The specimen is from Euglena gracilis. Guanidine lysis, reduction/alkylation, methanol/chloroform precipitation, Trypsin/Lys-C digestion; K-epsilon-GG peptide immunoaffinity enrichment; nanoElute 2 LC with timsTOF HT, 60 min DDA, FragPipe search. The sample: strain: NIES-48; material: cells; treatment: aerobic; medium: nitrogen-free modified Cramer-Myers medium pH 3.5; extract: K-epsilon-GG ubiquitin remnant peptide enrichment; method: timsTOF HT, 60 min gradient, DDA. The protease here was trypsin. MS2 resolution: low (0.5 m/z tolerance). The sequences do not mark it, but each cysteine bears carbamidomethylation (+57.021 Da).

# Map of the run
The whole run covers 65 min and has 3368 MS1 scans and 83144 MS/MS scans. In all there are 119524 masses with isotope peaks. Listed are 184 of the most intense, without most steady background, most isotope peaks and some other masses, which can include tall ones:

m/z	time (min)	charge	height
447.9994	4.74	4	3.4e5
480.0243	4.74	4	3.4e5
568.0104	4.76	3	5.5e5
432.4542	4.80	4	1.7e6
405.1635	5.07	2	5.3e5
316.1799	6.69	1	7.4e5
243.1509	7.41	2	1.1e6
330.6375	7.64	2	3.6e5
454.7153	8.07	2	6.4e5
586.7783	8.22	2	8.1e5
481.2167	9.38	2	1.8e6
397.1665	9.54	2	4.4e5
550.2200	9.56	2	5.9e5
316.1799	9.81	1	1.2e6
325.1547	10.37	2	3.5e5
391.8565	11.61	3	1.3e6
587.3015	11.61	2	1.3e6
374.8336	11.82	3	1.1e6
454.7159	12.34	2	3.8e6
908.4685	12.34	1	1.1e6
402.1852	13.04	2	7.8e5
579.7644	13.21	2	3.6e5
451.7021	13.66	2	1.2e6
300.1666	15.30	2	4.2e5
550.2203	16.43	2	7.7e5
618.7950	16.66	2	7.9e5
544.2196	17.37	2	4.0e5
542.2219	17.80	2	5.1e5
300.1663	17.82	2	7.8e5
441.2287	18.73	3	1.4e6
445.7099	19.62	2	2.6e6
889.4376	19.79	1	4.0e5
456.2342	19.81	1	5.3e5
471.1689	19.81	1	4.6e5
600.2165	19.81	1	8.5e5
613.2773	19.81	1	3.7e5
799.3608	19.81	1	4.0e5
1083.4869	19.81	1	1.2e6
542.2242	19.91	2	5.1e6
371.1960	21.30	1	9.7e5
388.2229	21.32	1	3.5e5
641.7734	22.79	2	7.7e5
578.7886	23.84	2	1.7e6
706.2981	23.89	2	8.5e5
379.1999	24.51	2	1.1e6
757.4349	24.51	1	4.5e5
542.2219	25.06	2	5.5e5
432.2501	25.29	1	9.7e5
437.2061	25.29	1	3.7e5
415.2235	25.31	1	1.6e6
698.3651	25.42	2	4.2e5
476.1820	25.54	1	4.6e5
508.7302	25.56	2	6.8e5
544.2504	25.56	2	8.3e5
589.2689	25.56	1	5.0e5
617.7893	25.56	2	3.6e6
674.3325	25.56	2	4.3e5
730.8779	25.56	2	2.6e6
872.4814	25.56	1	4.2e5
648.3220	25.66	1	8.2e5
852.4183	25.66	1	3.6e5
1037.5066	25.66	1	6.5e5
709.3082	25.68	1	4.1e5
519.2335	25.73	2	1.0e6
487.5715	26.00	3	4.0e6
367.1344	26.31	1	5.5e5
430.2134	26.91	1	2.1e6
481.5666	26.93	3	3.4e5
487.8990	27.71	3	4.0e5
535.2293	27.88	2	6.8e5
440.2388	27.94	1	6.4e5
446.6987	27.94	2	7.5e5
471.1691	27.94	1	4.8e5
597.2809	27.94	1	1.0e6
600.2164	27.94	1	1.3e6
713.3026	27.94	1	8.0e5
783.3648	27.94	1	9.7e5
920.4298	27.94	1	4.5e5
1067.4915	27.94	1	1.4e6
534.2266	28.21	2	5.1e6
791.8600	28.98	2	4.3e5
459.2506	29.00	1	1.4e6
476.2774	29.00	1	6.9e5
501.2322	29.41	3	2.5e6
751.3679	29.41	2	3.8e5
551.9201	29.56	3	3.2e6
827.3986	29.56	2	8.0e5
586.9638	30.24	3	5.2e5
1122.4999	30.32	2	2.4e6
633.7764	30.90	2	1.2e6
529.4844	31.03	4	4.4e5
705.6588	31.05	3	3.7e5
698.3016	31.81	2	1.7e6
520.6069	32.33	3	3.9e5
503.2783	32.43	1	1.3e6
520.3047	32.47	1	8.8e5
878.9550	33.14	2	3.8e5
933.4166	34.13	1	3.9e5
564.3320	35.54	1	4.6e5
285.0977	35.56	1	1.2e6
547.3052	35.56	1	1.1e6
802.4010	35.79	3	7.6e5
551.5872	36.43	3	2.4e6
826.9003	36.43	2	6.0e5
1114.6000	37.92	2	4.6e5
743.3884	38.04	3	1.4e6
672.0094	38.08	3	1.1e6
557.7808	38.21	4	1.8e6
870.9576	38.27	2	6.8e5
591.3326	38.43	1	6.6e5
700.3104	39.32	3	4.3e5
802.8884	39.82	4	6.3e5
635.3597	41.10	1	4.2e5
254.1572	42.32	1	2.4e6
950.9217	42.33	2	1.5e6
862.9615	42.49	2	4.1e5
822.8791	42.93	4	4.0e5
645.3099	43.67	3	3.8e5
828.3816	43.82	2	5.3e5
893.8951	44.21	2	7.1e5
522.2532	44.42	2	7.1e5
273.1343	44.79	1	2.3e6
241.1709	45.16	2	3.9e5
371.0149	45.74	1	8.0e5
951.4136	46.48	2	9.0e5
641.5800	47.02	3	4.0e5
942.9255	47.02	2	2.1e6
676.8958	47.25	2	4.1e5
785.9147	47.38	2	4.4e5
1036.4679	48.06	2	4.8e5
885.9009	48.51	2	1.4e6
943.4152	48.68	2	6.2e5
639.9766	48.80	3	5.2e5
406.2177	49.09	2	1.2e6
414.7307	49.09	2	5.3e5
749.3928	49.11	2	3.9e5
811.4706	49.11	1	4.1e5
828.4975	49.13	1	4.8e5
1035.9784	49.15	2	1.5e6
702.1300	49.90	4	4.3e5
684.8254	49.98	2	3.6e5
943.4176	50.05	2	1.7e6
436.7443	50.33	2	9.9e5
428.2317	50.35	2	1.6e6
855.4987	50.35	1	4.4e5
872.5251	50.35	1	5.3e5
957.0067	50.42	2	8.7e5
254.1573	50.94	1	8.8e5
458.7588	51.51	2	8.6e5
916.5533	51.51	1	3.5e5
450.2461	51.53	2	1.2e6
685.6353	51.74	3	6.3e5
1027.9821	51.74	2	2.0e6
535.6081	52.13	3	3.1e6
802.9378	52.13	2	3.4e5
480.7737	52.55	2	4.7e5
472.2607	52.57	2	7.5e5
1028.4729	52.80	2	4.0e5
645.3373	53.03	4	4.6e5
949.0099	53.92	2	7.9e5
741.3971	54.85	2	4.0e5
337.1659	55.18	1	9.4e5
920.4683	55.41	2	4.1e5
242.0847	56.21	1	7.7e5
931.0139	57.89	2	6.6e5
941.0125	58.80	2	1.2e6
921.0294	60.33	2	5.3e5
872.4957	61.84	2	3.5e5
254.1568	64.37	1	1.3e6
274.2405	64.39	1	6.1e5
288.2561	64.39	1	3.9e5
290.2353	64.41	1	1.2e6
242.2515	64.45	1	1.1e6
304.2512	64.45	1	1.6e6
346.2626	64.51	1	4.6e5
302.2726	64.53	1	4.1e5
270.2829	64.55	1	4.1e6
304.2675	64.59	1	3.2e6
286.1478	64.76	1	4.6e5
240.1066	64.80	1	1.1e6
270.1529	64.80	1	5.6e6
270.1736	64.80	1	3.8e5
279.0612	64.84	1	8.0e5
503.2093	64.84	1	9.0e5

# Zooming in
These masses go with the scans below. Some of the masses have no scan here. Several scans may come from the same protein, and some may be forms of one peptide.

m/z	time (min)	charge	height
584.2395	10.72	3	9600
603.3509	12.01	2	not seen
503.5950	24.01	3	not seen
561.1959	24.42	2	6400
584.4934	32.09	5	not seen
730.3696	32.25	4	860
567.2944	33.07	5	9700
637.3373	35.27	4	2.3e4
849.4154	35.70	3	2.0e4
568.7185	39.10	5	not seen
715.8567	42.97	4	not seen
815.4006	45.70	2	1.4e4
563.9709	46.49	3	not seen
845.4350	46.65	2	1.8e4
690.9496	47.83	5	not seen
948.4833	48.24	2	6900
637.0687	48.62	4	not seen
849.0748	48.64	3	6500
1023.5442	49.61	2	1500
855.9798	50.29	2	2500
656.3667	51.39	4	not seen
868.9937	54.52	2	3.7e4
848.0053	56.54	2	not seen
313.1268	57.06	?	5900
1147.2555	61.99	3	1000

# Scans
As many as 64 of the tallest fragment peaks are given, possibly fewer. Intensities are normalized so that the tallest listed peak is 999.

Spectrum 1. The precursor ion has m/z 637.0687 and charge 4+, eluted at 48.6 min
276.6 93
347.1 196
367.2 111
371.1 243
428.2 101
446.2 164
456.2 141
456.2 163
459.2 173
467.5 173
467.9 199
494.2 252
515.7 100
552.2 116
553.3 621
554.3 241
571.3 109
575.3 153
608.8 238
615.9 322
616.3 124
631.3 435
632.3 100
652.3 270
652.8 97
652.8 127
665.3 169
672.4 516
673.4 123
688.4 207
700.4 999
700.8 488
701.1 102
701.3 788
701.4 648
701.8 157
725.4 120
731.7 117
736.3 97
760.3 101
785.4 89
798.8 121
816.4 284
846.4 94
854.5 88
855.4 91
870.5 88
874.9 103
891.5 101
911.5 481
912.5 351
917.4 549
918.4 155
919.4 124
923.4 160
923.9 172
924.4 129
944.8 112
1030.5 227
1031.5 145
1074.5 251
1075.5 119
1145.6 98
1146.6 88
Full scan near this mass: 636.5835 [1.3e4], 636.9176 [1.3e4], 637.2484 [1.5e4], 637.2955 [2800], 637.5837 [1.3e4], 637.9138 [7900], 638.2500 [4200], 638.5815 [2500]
Assigned peaks: y3 (347.1), b3 (367.2), b8²⁺ (456.2), y8²⁺ (459.2), y4 (494.2), y9²⁺ (515.7), b4 (553.3), b4 isotope (554.3), y10²⁺ (608.8), y17³⁺ (615.9), y5 (631.3), y5 isotope (632.3), y11²⁺ (652.3), b12²⁺ or y18³⁺ (665.3), a5 (672.4), b5 (700.4), y12²⁺ (700.8), y13²⁺ (736.3), y7 (816.4), y15²⁺ (846.4), b7 (854.5), y16²⁺ (874.9), b8 (911.5), b8 isotope (912.5), y8 (917.4), y8 isotope (918.4), y17²⁺ (923.9), y9 (1030.5), y9 isotope (1031.5), b9 (1074.5), b9 isotope (1075.5), b10 (1145.6)
Suggested sequence: RPLWFPGGYAPSWLTGQHFGDR, probability 0.99
Source protein: Chloroplast light-harvesting complex I protein (Lhca7, A8HPD3, Euglena gracilis)

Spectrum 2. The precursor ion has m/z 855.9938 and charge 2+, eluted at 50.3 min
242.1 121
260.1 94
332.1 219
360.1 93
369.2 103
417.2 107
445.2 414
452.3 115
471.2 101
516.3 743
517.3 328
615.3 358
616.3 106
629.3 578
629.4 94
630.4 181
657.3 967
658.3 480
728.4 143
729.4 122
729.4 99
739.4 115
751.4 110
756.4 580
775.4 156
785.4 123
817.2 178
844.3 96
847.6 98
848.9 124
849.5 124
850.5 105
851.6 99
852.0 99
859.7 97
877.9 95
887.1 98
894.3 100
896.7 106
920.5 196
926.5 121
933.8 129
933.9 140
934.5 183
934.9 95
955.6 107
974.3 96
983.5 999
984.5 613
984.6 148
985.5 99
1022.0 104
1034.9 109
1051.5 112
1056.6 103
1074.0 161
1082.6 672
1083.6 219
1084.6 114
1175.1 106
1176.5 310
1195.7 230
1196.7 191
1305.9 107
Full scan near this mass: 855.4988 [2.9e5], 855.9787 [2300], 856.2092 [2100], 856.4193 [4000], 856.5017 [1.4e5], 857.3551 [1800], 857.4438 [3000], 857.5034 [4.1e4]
Assigned peaks: y3 or b3 (332.1), a4 (417.2), y4 or b4 (445.2), b5 (516.3), b5 isotope (517.3), b6 (629.3), y6 (657.3), y6 isotope (658.3), b7 (728.4), y7-NH3 (739.4), y7 (756.4), b8 (785.4), y9 (926.5), b10 (955.6), y10 (983.5), y10 isotope (984.5), y11 (1082.6), y11 isotope (1083.6), y12 (1195.7), y12 isotope (1196.7)
Suggested sequence: LAM(+15.99)LAIVGAVVPDIQGK, probability 0.99
Source protein: Chloroplast light-harvesting complex I protein (Lhca7, A8HPD3, Euglena gracilis)

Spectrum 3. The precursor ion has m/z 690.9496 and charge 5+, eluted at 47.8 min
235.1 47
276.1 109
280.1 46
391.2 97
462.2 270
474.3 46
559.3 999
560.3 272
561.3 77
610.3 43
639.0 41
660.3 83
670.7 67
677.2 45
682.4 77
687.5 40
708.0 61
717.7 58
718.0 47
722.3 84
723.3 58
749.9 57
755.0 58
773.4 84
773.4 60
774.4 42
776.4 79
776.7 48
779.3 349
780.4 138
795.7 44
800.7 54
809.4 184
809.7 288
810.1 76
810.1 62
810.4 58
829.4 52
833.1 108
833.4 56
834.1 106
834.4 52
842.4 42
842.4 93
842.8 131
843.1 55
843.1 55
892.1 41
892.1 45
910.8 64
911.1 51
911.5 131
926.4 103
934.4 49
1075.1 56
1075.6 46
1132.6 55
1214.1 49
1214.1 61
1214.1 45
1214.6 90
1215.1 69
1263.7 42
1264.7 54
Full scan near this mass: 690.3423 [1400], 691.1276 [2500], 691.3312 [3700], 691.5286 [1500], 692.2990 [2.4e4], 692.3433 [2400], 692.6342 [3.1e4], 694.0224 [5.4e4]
Assigned peaks: a2 (235.1), y2 (276.1), y5²⁺ (280.1), y3 (391.2), y4 (462.2), y5 (559.3), y5 isotope (560.3), y6 (722.3), y7 (779.3), y7 isotope (780.4), b22³⁺ (809.7), b15²⁺ (833.4), b23³⁺ (842.8), b16²⁺ (911.5), y8 (926.4), b19²⁺ (1075.1)
Suggested sequence: VYTSRYIGSMVGDVHRTLLYGGVFGYPADTR, probability 0.90
Source protein: fructose-bisphosphatase (FBP, A3QSS7, Euglena gracilis)

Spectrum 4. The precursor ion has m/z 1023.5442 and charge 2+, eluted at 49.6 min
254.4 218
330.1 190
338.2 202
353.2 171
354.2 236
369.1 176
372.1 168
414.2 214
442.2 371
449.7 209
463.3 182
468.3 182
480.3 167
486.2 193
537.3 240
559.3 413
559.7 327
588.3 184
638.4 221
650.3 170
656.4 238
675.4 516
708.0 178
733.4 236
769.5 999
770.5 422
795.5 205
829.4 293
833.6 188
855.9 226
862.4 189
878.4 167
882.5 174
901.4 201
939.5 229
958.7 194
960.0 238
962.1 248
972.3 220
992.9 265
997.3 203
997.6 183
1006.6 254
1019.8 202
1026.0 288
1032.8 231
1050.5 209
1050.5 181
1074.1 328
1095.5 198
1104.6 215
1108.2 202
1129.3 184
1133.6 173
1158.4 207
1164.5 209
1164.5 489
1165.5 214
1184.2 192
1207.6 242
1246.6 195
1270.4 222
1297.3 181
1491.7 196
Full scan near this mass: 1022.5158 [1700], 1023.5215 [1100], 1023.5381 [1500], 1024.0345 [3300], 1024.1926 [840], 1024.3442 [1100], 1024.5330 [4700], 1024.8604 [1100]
Assigned peaks: a5 (414.2), b5 (442.2), b6-H2O (537.3), y5 (559.3), b7-H2O (638.4), b7 (656.4), b8 (769.5), b8 isotope (770.5), b9 (882.5), b10 (997.6), y10 (1164.5), y10 isotope (1165.5), y13 (1491.7)
Suggested sequence: LGIASITILDTNCDPTLTK, probability 0.90
Source protein: Small ribosomal subunit protein uS2c (rps2, P30389, Euglena gracilis)

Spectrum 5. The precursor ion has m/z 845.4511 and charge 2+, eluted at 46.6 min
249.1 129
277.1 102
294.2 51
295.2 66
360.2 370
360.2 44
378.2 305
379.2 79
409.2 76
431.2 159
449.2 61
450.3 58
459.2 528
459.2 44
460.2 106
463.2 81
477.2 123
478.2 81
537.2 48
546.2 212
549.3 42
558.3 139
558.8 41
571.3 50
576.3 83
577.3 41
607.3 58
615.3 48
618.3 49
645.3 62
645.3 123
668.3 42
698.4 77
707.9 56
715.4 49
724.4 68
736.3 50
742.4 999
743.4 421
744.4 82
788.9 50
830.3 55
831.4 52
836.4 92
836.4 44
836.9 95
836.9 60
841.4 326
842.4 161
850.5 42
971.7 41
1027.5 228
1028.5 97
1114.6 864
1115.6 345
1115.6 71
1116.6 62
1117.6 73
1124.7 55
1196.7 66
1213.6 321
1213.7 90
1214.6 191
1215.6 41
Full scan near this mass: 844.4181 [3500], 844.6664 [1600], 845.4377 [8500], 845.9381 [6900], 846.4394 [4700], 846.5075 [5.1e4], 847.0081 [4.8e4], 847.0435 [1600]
Assigned peaks: a2 (249.1), b2 (277.1), y2 (294.2), b3-H2O (360.2), b3 (378.2), b3 isotope (379.2), y3 (409.2), a4 (449.2), b4-H2O (459.2), b4 (477.2), y4 (546.2), b5-H2O (558.3), b5 (576.3), b5 isotope (577.3), y10²⁺ (607.3), y5 or b6-H2O (645.3), y6-H2O (724.4), y6 (742.4), y6 isotope (743.4), y13²⁺ (788.9), parent-H2O²⁺ (836.4), y7 (841.4), y7 isotope (842.4), y8 (1027.5), y8 isotope (1028.5), y9 (1114.6), y9 isotope (1115.6), y10 (1213.6)
Suggested sequence: LYTVVSWVPVHDFK, probability 0.99
Source protein: 60S large subunit ribosomal protein eL31 (A0A7L5NT37, Euglena gracilis)

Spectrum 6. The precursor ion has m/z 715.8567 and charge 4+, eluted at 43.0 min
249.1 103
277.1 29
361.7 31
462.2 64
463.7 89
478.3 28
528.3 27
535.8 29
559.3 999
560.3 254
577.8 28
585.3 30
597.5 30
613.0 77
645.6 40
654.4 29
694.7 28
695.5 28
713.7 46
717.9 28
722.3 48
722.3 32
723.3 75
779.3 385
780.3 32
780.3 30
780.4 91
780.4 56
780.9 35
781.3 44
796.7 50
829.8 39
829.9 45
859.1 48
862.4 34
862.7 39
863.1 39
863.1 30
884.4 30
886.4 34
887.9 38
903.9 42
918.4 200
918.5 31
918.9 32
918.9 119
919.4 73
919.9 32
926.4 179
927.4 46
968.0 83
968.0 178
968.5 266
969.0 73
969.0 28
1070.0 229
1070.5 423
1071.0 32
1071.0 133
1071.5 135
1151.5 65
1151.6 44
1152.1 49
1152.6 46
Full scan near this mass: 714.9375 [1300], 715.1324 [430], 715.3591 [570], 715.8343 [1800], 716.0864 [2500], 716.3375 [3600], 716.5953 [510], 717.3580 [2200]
Relative to scan 3, this peptide measures about 590.31 Da lighter. Recurring here: scan 3's y4, y5, y6, y7 and y8.
Assigned peaks: a2 (249.1), b2 (277.1), y4 (462.2), y8²⁺ (463.7), y5 (559.3), y5 isotope (560.3), y6 (722.3), b13²⁺ (723.3), y7 (779.3), y7 isotope (780.3), b17²⁺ (918.4), y8 (926.4), y8 isotope (927.4), b18²⁺ (968.5), b20²⁺ (1070.5), b21²⁺ (1151.5)
Suggested sequence: YIGSM(+15.99)VGDVHRTLLYGGVFGYPADTR, probability 0.90
Source protein: fructose-bisphosphatase (FBP, A3QSS7, Euglena gracilis)

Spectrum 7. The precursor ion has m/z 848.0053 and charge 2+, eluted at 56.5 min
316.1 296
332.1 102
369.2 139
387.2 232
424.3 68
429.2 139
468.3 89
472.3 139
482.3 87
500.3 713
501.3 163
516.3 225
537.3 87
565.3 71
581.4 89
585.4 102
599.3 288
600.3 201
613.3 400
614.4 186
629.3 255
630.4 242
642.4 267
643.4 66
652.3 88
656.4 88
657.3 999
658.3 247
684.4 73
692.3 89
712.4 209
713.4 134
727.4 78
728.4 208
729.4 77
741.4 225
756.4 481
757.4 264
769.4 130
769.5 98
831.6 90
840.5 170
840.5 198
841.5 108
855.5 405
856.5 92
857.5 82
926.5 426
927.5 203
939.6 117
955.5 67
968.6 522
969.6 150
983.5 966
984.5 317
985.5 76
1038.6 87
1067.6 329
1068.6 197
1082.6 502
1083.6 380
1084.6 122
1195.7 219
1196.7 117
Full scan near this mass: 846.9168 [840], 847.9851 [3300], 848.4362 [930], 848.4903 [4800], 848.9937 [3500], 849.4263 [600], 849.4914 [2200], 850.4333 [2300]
Against scan 2, this peptide measures about 15.98 Da lighter. Shared peaks include that scan's y6, y7, y9, y10, y11 and y12. Shifted by that mass: scan 2's b5 to 500.3, b6 to 613.3, b7 to 712.4, b8 to 769.4, b10 to 939.6.
Assigned peaks: b3 (316.1), y3 (332.1), b4 (429.2), a5 (472.3), b5-H2O (482.3), b5 (500.3), b5 isotope (501.3), a6 (585.4), b6 (613.3), b6 isotope (614.4), y6 (657.3), y6 isotope (658.3), a7 (684.4), b7 (712.4), a8 (741.4), y7 (756.4), y7 isotope (757.4), b8 (769.4), b9 (840.5), b9 isotope (841.5), y8 (855.5), y8 isotope (856.5), y9 (926.5), y9 isotope (927.5), b10 (939.6), y10 (983.5), y10 isotope (984.5), b11 (1038.6), y11 (1082.6), y11 isotope (1083.6), y12 (1195.7), y12 isotope (1196.7)
Suggested sequence: LAMLAIVGAVVPDIQGK, probability 0.99
Source protein: Chloroplast light-harvesting complex I protein (Lhca7, A8HPD3, Euglena gracilis)

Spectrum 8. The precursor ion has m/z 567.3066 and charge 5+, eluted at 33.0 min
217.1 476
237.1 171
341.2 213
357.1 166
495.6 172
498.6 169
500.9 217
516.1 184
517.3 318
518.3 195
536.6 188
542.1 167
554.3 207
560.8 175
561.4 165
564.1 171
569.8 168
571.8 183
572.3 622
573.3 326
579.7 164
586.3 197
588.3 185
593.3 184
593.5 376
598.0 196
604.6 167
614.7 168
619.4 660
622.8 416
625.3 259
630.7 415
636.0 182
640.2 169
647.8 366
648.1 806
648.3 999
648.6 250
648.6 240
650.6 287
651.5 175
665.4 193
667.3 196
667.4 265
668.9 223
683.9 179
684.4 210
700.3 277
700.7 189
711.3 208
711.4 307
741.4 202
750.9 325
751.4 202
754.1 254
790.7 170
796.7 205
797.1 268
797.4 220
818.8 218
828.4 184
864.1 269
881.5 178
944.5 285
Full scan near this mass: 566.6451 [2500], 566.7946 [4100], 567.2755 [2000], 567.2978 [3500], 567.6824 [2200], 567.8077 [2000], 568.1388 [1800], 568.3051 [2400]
Assigned peaks: a2 (217.1), y4-H2O (554.3), y4 (572.3), b16³⁺ (593.5), b6-H2O (684.4), y5 (700.3), y18³⁺ (711.4), y12²⁺ (750.9), y6 (828.4), y16²⁺ or b17-H2O²⁺ (944.5)
Suggested sequence: MITVEKMLNSSVHLGHKVKQWNPR, probability 0.90
Source protein: Small ribosomal subunit protein uS2c (rps2, P30389, Euglena gracilis)

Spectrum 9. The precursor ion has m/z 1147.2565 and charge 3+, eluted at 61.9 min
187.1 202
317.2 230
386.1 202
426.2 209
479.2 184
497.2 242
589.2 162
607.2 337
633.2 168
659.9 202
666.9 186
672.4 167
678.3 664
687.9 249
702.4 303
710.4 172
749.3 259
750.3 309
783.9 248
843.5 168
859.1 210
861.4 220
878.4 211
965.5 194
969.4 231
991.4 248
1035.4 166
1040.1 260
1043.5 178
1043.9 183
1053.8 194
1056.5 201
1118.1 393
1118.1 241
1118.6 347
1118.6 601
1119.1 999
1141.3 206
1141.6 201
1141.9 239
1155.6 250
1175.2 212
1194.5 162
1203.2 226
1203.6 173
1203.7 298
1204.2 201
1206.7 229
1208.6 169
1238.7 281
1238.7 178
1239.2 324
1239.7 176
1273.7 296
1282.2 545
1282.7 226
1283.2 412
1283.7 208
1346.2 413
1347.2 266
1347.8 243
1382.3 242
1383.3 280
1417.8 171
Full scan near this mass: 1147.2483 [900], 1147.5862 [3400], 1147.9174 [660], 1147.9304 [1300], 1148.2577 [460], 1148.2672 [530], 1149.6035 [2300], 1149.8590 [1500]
Assigned peaks: y3 (317.2), b5-H2O or y11²⁺ (589.2), b5 (607.2), y13²⁺ (659.9), b6 (678.3), y14²⁺ (710.4), b7 (749.3), y8 (843.5), b10 (1035.4), y20²⁺ (1040.1), y22²⁺ (1118.1), parent-H2O³⁺ (1141.3), y24²⁺ (1203.7), y25²⁺ (1238.7), y26²⁺ (1282.2), y27²⁺ (1346.2), y29²⁺ (1417.8)
Suggested sequence: GAWYEAAQSAGIGVNEVAVFTAAYGIAEVARGLK, probability 0.90
Source protein: Chloroplast light-harvesting complex I protein (Lhca7, A8HPD3, Euglena gracilis)

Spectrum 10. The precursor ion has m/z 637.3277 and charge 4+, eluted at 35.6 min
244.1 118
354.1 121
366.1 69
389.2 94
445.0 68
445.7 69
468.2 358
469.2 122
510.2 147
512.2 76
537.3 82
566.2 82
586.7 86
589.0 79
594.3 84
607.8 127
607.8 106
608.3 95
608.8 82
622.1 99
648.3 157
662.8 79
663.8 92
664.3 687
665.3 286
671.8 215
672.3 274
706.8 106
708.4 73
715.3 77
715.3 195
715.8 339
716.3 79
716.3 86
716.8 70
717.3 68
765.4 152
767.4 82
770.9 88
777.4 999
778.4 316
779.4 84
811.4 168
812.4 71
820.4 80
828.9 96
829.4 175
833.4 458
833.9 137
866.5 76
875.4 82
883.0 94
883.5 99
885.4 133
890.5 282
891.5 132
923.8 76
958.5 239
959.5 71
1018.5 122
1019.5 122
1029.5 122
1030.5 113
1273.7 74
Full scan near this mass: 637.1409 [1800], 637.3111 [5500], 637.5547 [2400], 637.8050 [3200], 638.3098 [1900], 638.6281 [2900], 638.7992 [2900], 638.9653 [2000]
Assigned peaks: b3 (354.1), b7²⁺ (389.2), b8²⁺ (445.7), b4 (468.2), b4 isotope (469.2), y15³⁺ or b9²⁺ (510.2), y12²⁺ (607.8), y6 (648.3), y13-H2O²⁺ (662.8), b6 (664.3), b6 isotope (665.3), y13²⁺ (672.3), y14²⁺ (715.8), y15²⁺ (765.4), b7 (777.4), b7 isotope (778.4), y7 (811.4), y7 isotope (812.4), y16²⁺ (829.4), y17²⁺ (885.4), b8 (890.5), b8 isotope (891.5), y8 (958.5), y8 isotope (959.5), b9 (1018.5), y9 (1029.5)
Suggested sequence: DTHNPVIIQVSQGGAAFYCGKGVK, probability 0.99
Source protein: fructose-bisphosphate aldolase (alc, Q42729, Euglena gracilis)

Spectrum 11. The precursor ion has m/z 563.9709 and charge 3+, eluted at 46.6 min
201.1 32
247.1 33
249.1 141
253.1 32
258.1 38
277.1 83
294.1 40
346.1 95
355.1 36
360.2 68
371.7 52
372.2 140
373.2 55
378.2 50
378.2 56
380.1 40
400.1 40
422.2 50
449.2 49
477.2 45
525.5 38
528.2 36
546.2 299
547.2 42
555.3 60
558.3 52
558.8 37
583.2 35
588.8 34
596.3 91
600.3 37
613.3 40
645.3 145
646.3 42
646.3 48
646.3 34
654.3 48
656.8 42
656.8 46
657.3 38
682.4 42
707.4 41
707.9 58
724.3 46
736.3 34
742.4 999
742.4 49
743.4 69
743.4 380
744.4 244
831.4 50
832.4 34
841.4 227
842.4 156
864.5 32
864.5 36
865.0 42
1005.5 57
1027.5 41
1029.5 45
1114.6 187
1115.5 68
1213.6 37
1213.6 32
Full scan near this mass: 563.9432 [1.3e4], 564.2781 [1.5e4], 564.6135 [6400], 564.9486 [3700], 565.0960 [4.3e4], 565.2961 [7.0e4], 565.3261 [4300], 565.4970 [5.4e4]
The same neutral mass as scan 5, in a different charge state and at about the same time. Shared peaks include that scan's b3, b4, y2, y4, y6, y7, y9 and y10.
Assigned peaks: a2 (249.1), b2 (277.1), y2 (294.1), b3-H2O (360.2), y6²⁺ (371.7), b3 (378.2), b4 (477.2), y4-H2O (528.2), y4 (546.2), y4 isotope (547.2), y5 (645.3), y5 isotope (646.3), y11²⁺ (656.8), y12²⁺ (707.4), y6-H2O (724.3), y6 (742.4), b7-H2O (831.4), b7-H2O isotope (832.4), y7 (841.4), y7 isotope (842.4), y9 (1114.6), y9 isotope (1115.5), y10 (1213.6)
Suggested sequence: LYTVVSWVPVHDFK, probability 0.99
Source protein: 60S large subunit ribosomal protein eL31 (A0A7L5NT37, Euglena gracilis)

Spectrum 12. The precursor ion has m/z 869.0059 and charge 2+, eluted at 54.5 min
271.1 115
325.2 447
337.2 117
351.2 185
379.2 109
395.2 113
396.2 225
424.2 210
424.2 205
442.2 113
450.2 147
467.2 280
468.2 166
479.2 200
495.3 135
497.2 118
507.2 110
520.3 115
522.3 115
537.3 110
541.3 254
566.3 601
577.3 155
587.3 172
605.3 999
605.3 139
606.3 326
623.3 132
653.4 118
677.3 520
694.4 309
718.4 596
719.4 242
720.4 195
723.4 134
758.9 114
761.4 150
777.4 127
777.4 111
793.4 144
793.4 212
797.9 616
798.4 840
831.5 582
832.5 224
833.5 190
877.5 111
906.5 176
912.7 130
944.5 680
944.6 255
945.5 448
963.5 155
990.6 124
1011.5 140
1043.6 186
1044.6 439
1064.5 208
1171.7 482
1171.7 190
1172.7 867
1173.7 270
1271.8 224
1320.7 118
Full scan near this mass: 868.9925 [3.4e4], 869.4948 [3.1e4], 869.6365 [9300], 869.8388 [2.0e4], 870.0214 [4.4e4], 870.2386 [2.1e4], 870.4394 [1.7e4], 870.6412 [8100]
Assigned peaks: a4 (325.2), y3 (379.2), b5-NH3 (450.2), b5 (467.2), y9²⁺ (522.3), b6 (566.3), y5-H2O (587.3), y5 (605.3), b7 (623.3), b8-NH3 (677.3), b8 (694.4), y6 (718.4), y6 isotope (719.4), b9 (793.4), y15²⁺ (798.4), y7 (831.5), y7 isotope (832.5), b10 (906.5), y8 (944.5), y9 (1043.6), y11 (1171.7)
Suggested sequence: AAPLNVGAVLILPEGFR, probability 0.99
Source protein: Cytochrome f, chloroplastic (petA, Q8GZR2, Euglena gracilis)

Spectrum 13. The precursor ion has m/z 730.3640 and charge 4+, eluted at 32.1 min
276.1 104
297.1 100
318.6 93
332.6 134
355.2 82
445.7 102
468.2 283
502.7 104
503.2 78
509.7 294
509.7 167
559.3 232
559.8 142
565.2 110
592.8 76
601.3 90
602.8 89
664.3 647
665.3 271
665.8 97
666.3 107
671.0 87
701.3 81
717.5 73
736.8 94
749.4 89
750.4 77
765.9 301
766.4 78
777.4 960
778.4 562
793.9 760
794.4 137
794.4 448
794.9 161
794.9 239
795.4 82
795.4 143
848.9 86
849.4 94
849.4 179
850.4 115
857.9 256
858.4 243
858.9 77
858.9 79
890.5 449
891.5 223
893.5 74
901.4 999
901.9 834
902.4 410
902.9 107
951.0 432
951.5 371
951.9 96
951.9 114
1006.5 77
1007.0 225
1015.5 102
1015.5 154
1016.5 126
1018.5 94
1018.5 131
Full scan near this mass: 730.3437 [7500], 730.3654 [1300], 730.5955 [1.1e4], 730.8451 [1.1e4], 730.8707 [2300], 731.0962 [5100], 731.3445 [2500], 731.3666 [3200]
Against scan 10, this peptide measures about 372.15 Da heavier. Recurring here: scan 10's b4, b6, b7, b8, b8²⁺ and b9. Moved by the same mass, divided by the ion's charge: that scan's y12²⁺ to 793.9 (y15²⁺ here), y13²⁺ to 857.9 (y16²⁺ here), y14²⁺ to 901.4 (y17²⁺ here), y15²⁺ to 951.0 (y18²⁺ here), y16²⁺ to 1015.5 (y19²⁺ here).
Assigned peaks: y2 (276.1), b6²⁺ (332.6), b8²⁺ (445.7), b4 (468.2), b9²⁺ (509.7), b10²⁺ (559.3), b5 (565.2), y10²⁺ (592.8), y5-NH3 or y17³⁺ (601.3), b11²⁺ (602.8), b6 (664.3), b6 isotope (665.3), y13²⁺ (736.8), y14²⁺ (765.9), b7 (777.4), b7 isotope (778.4), y15²⁺ (793.9), y16²⁺ (857.9), b8 (890.5), b8 isotope (891.5), y17²⁺ (901.4), y18²⁺ (951.0), y19²⁺ (1015.5), b9 (1018.5)
Suggested sequence: DTHNPVIIQVSQGGAAFYCGKGVKDEK, probability 0.99
Source protein: fructose-bisphosphate aldolase (alc, Q42729, Euglena gracilis)

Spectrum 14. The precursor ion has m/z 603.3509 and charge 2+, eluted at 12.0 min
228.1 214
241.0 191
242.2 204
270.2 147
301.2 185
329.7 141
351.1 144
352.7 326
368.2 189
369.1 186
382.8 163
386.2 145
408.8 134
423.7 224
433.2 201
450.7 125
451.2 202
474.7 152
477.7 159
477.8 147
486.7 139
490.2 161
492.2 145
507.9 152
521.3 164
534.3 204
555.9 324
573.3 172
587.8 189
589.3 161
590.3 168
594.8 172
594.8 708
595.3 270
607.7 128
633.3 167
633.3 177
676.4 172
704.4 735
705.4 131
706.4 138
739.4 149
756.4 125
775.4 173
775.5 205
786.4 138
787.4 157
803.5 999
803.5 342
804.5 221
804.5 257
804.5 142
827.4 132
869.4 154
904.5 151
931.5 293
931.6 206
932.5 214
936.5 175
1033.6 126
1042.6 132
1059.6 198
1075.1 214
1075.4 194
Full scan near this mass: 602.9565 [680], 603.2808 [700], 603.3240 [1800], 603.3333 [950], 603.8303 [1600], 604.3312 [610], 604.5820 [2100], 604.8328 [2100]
Assigned peaks: a2 (242.2), b2 (270.2), b6²⁺ (352.7), y3-NH3 (386.2), b3 (433.2), b4 (534.3), y5 (573.3), parent-H2O²⁺ (594.8), b5 (633.3), b6 (704.4), b6 isotope (705.4), y7-NH3 (756.4), b7-NH3 (786.4), b7 (803.5), b8 (931.5), y8 (936.5), b9-NH3 (1042.6), b9 (1059.6)
Suggested sequence: RIYTVAVQQK, probability 0.99
Source protein: Cytochrome f, chloroplastic (petA, Q8GZR2, Euglena gracilis)

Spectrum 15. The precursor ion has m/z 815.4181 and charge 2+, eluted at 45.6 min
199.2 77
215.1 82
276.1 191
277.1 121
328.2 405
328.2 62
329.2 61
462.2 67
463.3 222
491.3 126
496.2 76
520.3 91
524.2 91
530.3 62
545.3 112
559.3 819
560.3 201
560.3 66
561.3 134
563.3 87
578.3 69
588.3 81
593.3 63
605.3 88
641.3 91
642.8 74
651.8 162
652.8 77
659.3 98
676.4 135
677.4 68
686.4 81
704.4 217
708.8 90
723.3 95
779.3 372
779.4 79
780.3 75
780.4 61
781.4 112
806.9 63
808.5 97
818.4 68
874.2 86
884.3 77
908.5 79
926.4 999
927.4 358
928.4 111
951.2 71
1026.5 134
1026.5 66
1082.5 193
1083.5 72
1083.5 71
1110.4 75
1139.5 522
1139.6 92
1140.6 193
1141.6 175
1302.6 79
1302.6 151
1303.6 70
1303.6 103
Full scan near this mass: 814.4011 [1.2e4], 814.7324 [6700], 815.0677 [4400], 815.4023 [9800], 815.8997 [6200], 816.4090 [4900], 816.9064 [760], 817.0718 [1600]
Relative to scan 3, the neutral mass is about 1820.89 Da lighter. Recurring here: that scan's y2, y4, y5, y7 and y8.
Assigned peaks: b2 (215.1), y2 (276.1), b3 (328.2), y4 (462.2), a4 (463.3), b4 (491.3), a5 (520.3), b5-H2O (530.3), y5 (559.3), y5 isotope (560.3), b6-NH3 (588.3), b6 (605.3), y12-H2O²⁺ (642.8), y12²⁺ (651.8), a7 (676.4), b7-H2O (686.4), b7 (704.4), y13²⁺ (708.8), y7 (779.3), b9 (908.5), y8 (926.4), y8 isotope (927.4), y10 (1082.5), y10 isotope (1083.5), y11 (1139.5), y12 (1302.6), y12 isotope (1303.6)
Suggested sequence: TLLYGGVFGYPADTR, probability 0.99
Source protein: fructose-bisphosphatase (FBP, A3QSS7, Euglena gracilis)

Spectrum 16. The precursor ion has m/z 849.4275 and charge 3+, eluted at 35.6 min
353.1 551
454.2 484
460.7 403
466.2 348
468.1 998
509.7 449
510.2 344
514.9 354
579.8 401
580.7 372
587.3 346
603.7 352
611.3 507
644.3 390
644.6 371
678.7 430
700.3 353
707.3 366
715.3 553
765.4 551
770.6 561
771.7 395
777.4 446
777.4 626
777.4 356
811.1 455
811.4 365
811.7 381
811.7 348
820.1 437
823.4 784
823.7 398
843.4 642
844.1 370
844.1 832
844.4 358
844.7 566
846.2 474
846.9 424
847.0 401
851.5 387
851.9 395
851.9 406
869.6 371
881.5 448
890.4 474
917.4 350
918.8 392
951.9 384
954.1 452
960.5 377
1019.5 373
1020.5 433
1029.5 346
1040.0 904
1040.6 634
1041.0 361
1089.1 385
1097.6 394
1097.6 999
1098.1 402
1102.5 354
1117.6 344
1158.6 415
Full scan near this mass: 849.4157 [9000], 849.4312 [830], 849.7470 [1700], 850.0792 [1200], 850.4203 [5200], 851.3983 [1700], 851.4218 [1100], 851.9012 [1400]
The same neutral mass as scan 10, at another charge and at about the same time. Shared peaks include that scan's b4, b7, b8, y7, y9, y14²⁺ and y15²⁺.
Assigned peaks: b4 (468.1), y14²⁺ (715.3), y15²⁺ (765.4), b7 (777.4), y7 (811.4), parent-H2O³⁺ (843.4), b8 (890.4), y9 (1029.5), y20²⁺ (1040.0), y21²⁺ (1097.6), b10 (1117.6)
Suggested sequence: DTHNPVIIQVSQGGAAFYCGKGVK, probability 0.90
Source protein: fructose-bisphosphate aldolase (alc, Q42729, Euglena gracilis)

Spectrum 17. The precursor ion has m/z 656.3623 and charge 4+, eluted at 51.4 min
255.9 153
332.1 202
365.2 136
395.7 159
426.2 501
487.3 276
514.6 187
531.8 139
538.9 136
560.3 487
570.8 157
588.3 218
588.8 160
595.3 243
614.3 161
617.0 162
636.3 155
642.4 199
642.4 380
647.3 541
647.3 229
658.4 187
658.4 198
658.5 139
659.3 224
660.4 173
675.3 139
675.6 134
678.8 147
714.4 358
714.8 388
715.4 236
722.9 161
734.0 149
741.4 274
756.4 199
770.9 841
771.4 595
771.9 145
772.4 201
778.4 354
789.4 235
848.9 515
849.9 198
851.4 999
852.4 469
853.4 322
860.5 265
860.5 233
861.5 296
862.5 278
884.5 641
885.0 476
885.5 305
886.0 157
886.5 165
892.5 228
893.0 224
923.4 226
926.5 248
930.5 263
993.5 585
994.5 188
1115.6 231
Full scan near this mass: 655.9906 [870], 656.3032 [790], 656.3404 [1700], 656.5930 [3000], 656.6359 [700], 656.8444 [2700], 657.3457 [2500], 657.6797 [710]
Compared with scan 7, the neutral mass is about 927.42 Da heavier. Recurring here: scan 7's y3, y7 and y9.
Assigned peaks: y3 (332.1), y5 (560.3), b12²⁺ (678.8), b13²⁺ (714.8), y7 (756.4), b14²⁺ (770.9), b16²⁺ (848.9), b17²⁺ (884.5), y9 (926.5)
Suggested sequence: VSEVYHGRLAMLAIVGAVVPDIQGK, probability 0.90
Source protein: Chloroplast light-harvesting complex I protein (Lhca7, A8HPD3, Euglena gracilis)

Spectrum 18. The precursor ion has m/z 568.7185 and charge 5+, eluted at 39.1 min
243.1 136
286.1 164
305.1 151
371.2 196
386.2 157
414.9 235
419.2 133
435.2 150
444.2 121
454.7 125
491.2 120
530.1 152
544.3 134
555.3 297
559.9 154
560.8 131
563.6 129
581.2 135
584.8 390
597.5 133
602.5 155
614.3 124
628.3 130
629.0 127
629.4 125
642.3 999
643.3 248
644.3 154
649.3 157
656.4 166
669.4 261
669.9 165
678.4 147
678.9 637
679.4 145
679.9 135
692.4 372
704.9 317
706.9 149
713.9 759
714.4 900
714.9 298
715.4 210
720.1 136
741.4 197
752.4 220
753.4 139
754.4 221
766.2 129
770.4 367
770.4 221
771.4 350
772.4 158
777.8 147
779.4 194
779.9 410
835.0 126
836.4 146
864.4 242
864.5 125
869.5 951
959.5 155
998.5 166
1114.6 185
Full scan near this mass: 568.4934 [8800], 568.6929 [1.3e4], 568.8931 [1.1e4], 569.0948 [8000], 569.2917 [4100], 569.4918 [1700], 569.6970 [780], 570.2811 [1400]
Assigned peaks: y3 (305.1), b3 (371.2), y8²⁺ (435.2), y5 (555.3), y11²⁺ (584.8), y6 (642.3), y6 isotope (643.3), b12²⁺ (678.9), y13²⁺ (706.9), b13²⁺ (714.4), y7-H2O (752.4), y7 (770.4), b14²⁺ (779.9), b15²⁺ (836.4), y8 (869.5), y9 (998.5), y21²⁺ (1114.6)
Suggested sequence: LQEIKN(+0.98)GRLAMTAMLGLEVQSHITGK, probability 0.80
Source protein: Chloroplast light-harvesting complex I protein (Lhca7, A8HPD3, Euglena gracilis), if the peptide is right

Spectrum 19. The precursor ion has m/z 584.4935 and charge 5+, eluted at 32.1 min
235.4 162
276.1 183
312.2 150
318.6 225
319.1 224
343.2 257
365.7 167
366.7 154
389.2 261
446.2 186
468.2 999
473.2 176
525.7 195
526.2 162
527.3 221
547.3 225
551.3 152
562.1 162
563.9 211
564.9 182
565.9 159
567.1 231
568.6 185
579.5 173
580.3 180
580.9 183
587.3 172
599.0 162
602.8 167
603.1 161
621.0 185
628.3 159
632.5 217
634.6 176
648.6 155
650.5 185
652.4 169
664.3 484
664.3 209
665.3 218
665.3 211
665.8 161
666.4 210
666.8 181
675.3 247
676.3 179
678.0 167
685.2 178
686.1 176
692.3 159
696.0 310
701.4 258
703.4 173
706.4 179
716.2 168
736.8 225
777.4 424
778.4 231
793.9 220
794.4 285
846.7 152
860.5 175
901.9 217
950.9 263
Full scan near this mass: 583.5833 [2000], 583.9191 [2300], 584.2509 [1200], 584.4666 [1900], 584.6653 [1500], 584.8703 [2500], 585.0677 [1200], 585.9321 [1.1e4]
Same neutral mass as scan 13, at another charge and at about the same time. The peaks in common include that scan's b4, b6, b7, b11²⁺, y2, y13²⁺, y15²⁺ and y18²⁺.
Assigned peaks: y2 (276.1), b7²⁺ (389.2), b4 (468.2), b11²⁺ (602.8), b6 (664.3), b12²⁺ (666.8), y6 (675.3), y13²⁺ (736.8), b7 (777.4), b7 isotope (778.4), y15²⁺ (793.9), y8 (860.5), y18²⁺ (950.9)
Suggested sequence: DTHNPVIIQVSQGGAAFYCGKGVKDEK, probability 0.99
Source protein: fructose-bisphosphate aldolase (alc, Q42729, Euglena gracilis)

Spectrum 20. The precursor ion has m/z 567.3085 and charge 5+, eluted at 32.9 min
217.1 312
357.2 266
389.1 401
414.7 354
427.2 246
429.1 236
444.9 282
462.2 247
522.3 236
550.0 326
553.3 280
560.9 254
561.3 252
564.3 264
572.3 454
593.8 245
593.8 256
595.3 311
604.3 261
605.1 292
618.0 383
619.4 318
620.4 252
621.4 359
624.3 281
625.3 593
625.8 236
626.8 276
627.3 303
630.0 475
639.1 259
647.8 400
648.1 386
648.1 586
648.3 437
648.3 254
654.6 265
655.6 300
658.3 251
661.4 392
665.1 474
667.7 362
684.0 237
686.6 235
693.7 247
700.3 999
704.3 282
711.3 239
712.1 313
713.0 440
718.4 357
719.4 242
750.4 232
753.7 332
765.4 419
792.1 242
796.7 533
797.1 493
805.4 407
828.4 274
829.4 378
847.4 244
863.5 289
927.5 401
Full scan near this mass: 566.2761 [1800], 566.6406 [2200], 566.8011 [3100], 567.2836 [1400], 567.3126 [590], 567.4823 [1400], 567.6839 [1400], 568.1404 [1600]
Same precursor as scan 8 and at about the same time. Recurring here: that scan's y4, y5, y6, y12²⁺ and y18³⁺.
Assigned peaks: a2 (217.1), b4-H2O (427.2), y4 (572.3), b11²⁺ (618.0), y16³⁺ (630.0), b12-H2O²⁺ (658.3), b12²⁺ or y17³⁺ (667.7), y5 (700.3), y18³⁺ (711.3), y12²⁺ (750.4), y20³⁺ (797.1), y6 (828.4), y7 (927.5)
Suggested sequence: MITVEKMLNSSVHLGHKVKQWNPR, probability 0.99
Source protein: Small ribosomal subunit protein uS2c (rps2, P30389, Euglena gracilis)

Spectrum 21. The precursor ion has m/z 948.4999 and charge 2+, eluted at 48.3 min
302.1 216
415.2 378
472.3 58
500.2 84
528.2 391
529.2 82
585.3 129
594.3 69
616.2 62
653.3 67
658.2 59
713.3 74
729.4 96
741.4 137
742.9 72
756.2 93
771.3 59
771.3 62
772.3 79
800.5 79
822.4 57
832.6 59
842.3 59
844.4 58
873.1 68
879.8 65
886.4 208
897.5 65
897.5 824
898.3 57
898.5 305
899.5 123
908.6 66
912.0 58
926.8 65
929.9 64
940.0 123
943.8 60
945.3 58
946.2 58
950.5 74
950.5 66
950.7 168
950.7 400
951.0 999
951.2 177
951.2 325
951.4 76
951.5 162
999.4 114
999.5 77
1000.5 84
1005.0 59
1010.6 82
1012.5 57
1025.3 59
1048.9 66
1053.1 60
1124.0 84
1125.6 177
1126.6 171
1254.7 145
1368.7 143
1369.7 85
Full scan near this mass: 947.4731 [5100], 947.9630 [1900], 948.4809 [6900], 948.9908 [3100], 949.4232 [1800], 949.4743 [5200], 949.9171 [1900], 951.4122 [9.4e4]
Assigned peaks: b3 (302.1), b4 (415.2), y4 (472.3), a5 (500.2), b5 (528.2), b5 isotope (529.2), y7 (729.4), y14²⁺ (741.4), b7 (771.3), y8 (800.5), b8 (886.4), y9 (897.5), b9 (999.4), y10 (1010.6), y11 (1125.6), y12 (1254.7), y13 (1368.7), y13 isotope (1369.7)
Suggested sequence: DGEIINEDLPAGAELIVK, probability 0.99
Source protein: Cytochrome f, chloroplastic (petA, Q8GZR2, Euglena gracilis)

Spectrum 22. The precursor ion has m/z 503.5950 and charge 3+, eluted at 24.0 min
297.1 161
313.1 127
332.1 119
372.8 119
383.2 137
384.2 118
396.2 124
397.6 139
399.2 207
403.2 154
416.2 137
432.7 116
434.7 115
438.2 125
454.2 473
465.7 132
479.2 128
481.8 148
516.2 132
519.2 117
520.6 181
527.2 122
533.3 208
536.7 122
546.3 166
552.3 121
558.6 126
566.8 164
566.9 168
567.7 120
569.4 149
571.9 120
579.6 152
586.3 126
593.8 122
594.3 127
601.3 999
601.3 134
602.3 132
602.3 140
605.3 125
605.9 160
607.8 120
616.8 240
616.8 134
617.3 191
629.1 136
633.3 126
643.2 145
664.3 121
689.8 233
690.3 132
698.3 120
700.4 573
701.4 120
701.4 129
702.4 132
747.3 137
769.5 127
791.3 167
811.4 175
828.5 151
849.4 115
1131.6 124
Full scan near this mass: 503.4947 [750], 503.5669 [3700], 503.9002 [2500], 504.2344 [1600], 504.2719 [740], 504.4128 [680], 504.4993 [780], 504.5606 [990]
Assigned peaks: y3 (383.2), y4 (454.2), y8²⁺ (479.2), b5 (552.3), y5 (601.3), y11²⁺ (616.8), y12²⁺ (698.3), y6 (700.4), y6 isotope (701.4), y7 (828.5), y10 (1131.6)
Suggested sequence: LYTSSEQVFAVHK, probability 0.99
Source protein: fructose-bisphosphate aldolase (alc, Q42729, Euglena gracilis)

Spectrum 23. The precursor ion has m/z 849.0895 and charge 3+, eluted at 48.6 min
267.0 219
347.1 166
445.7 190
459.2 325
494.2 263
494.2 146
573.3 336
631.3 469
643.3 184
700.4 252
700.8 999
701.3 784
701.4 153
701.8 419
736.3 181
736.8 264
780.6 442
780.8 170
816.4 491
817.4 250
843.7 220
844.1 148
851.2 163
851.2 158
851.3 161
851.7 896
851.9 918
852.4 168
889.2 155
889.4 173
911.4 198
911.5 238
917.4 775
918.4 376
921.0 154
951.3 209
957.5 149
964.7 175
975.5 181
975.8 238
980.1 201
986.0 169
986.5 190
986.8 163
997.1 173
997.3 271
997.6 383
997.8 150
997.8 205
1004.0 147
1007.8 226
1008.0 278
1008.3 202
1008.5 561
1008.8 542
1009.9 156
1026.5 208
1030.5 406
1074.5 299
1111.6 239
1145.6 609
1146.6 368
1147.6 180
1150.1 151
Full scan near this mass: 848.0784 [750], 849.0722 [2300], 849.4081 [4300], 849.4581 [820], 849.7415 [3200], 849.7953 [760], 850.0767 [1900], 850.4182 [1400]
The same neutral mass as scan 1, at another charge and at about the same time. Recurring here: scan 1's y3, y4, y5, y7, y8, y8²⁺, y9 and y12²⁺.
Assigned peaks: y3 (347.1), y8²⁺ (459.2), y4 (494.2), b10²⁺ (573.3), y5 (631.3), b5 (700.4), y12²⁺ (700.8), y13²⁺ (736.8), y7 (816.4), y7 isotope (817.4), b8 (911.5), y8 (917.4), y8 isotope (918.4), y18²⁺ (997.3), b18²⁺ (1026.5), y9 (1030.5), b9 (1074.5), b10 (1145.6)
Suggested sequence: RPLWFPGGYAPSWLTGQHFGDR, probability 0.99
Source protein: Chloroplast light-harvesting complex I protein (Lhca7, A8HPD3, Euglena gracilis)

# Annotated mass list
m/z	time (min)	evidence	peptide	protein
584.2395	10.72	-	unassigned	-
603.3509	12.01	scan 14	RIYTVAVQQK	petA
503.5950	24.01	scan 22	LYTSSEQVFAVHK	alc
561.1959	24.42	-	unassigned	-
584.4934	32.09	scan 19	DTHNPVIIQVSQGGAAFYCGKGVKDEK	alc
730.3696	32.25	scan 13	DTHNPVIIQVSQGGAAFYCGKGVKDEK	alc
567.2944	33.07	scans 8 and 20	MITVEKMLNSSVHLGHKVKQWNPR	rps2
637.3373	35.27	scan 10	DTHNPVIIQVSQGGAAFYCGKGVK	alc
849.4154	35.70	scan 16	DTHNPVIIQVSQGGAAFYCGKGVK	alc
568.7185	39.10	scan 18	LQEIKN(+0.98)GRLAMTAMLGLEVQSHITGK (uncertain)	Lhca7, if the peptide is right
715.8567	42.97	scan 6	YIGSM(+15.99)VGDVHRTLLYGGVFGYPADTR	FBP
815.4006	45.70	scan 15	TLLYGGVFGYPADTR	FBP
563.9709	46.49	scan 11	LYTVVSWVPVHDFK	60S large subunit ribosomal protein eL31 (A0A7L5NT37)
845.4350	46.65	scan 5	LYTVVSWVPVHDFK	60S large subunit ribosomal protein eL31 (A0A7L5NT37)
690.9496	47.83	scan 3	VYTSRYIGSMVGDVHRTLLYGGVFGYPADTR	FBP
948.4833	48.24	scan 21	DGEIINEDLPAGAELIVK	petA
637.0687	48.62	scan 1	RPLWFPGGYAPSWLTGQHFGDR	Lhca7
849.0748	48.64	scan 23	RPLWFPGGYAPSWLTGQHFGDR	Lhca7
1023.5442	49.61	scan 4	LGIASITILDTNCDPTLTK	rps2
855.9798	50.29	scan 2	LAM(+15.99)LAIVGAVVPDIQGK	Lhca7
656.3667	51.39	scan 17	VSEVYHGRLAMLAIVGAVVPDIQGK	Lhca7
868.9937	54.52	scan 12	AAPLNVGAVLILPEGFR	petA
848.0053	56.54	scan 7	LAMLAIVGAVVPDIQGK	Lhca7
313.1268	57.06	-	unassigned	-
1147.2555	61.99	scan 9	GAWYEAAQSAGIGVNEVAVFTAAYGIAEVARGLK	Lhca7

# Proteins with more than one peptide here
- Scans 1, 2, 7, 9, 17 and 23: 4 peptides of Chloroplast light-harvesting complex I protein (Lhca7, A8HPD3, Euglena gracilis). These scans cover residues 164-185 and 204-262 of its 342 residues. Scan 18 may belong here too.
- Scans 3, 6 and 15: 3 peptides of fructose-bisphosphatase (FBP, A3QSS7, Euglena gracilis). These scans cover residues 445-475 of its 555 residues.
- Scans 4, 8 and 20: 2 peptides of Small ribosomal subunit protein uS2c (rps2, P30389, Euglena gracilis). These scans cover residues 1-24 and 176-194 of its 240 residues.
- Scans 10, 13, 16, 19 and 22: 3 peptides of fructose-bisphosphate aldolase (alc, Q42729, Euglena gracilis). These scans cover residues 50-76 and 192-204 of its 363 residues.
- Scans 12, 14 and 21: 3 peptides of Cytochrome f, chloroplastic (petA, Q8GZR2, Euglena gracilis). These scans cover residues 277-293 and 400-427 of its 496 residues.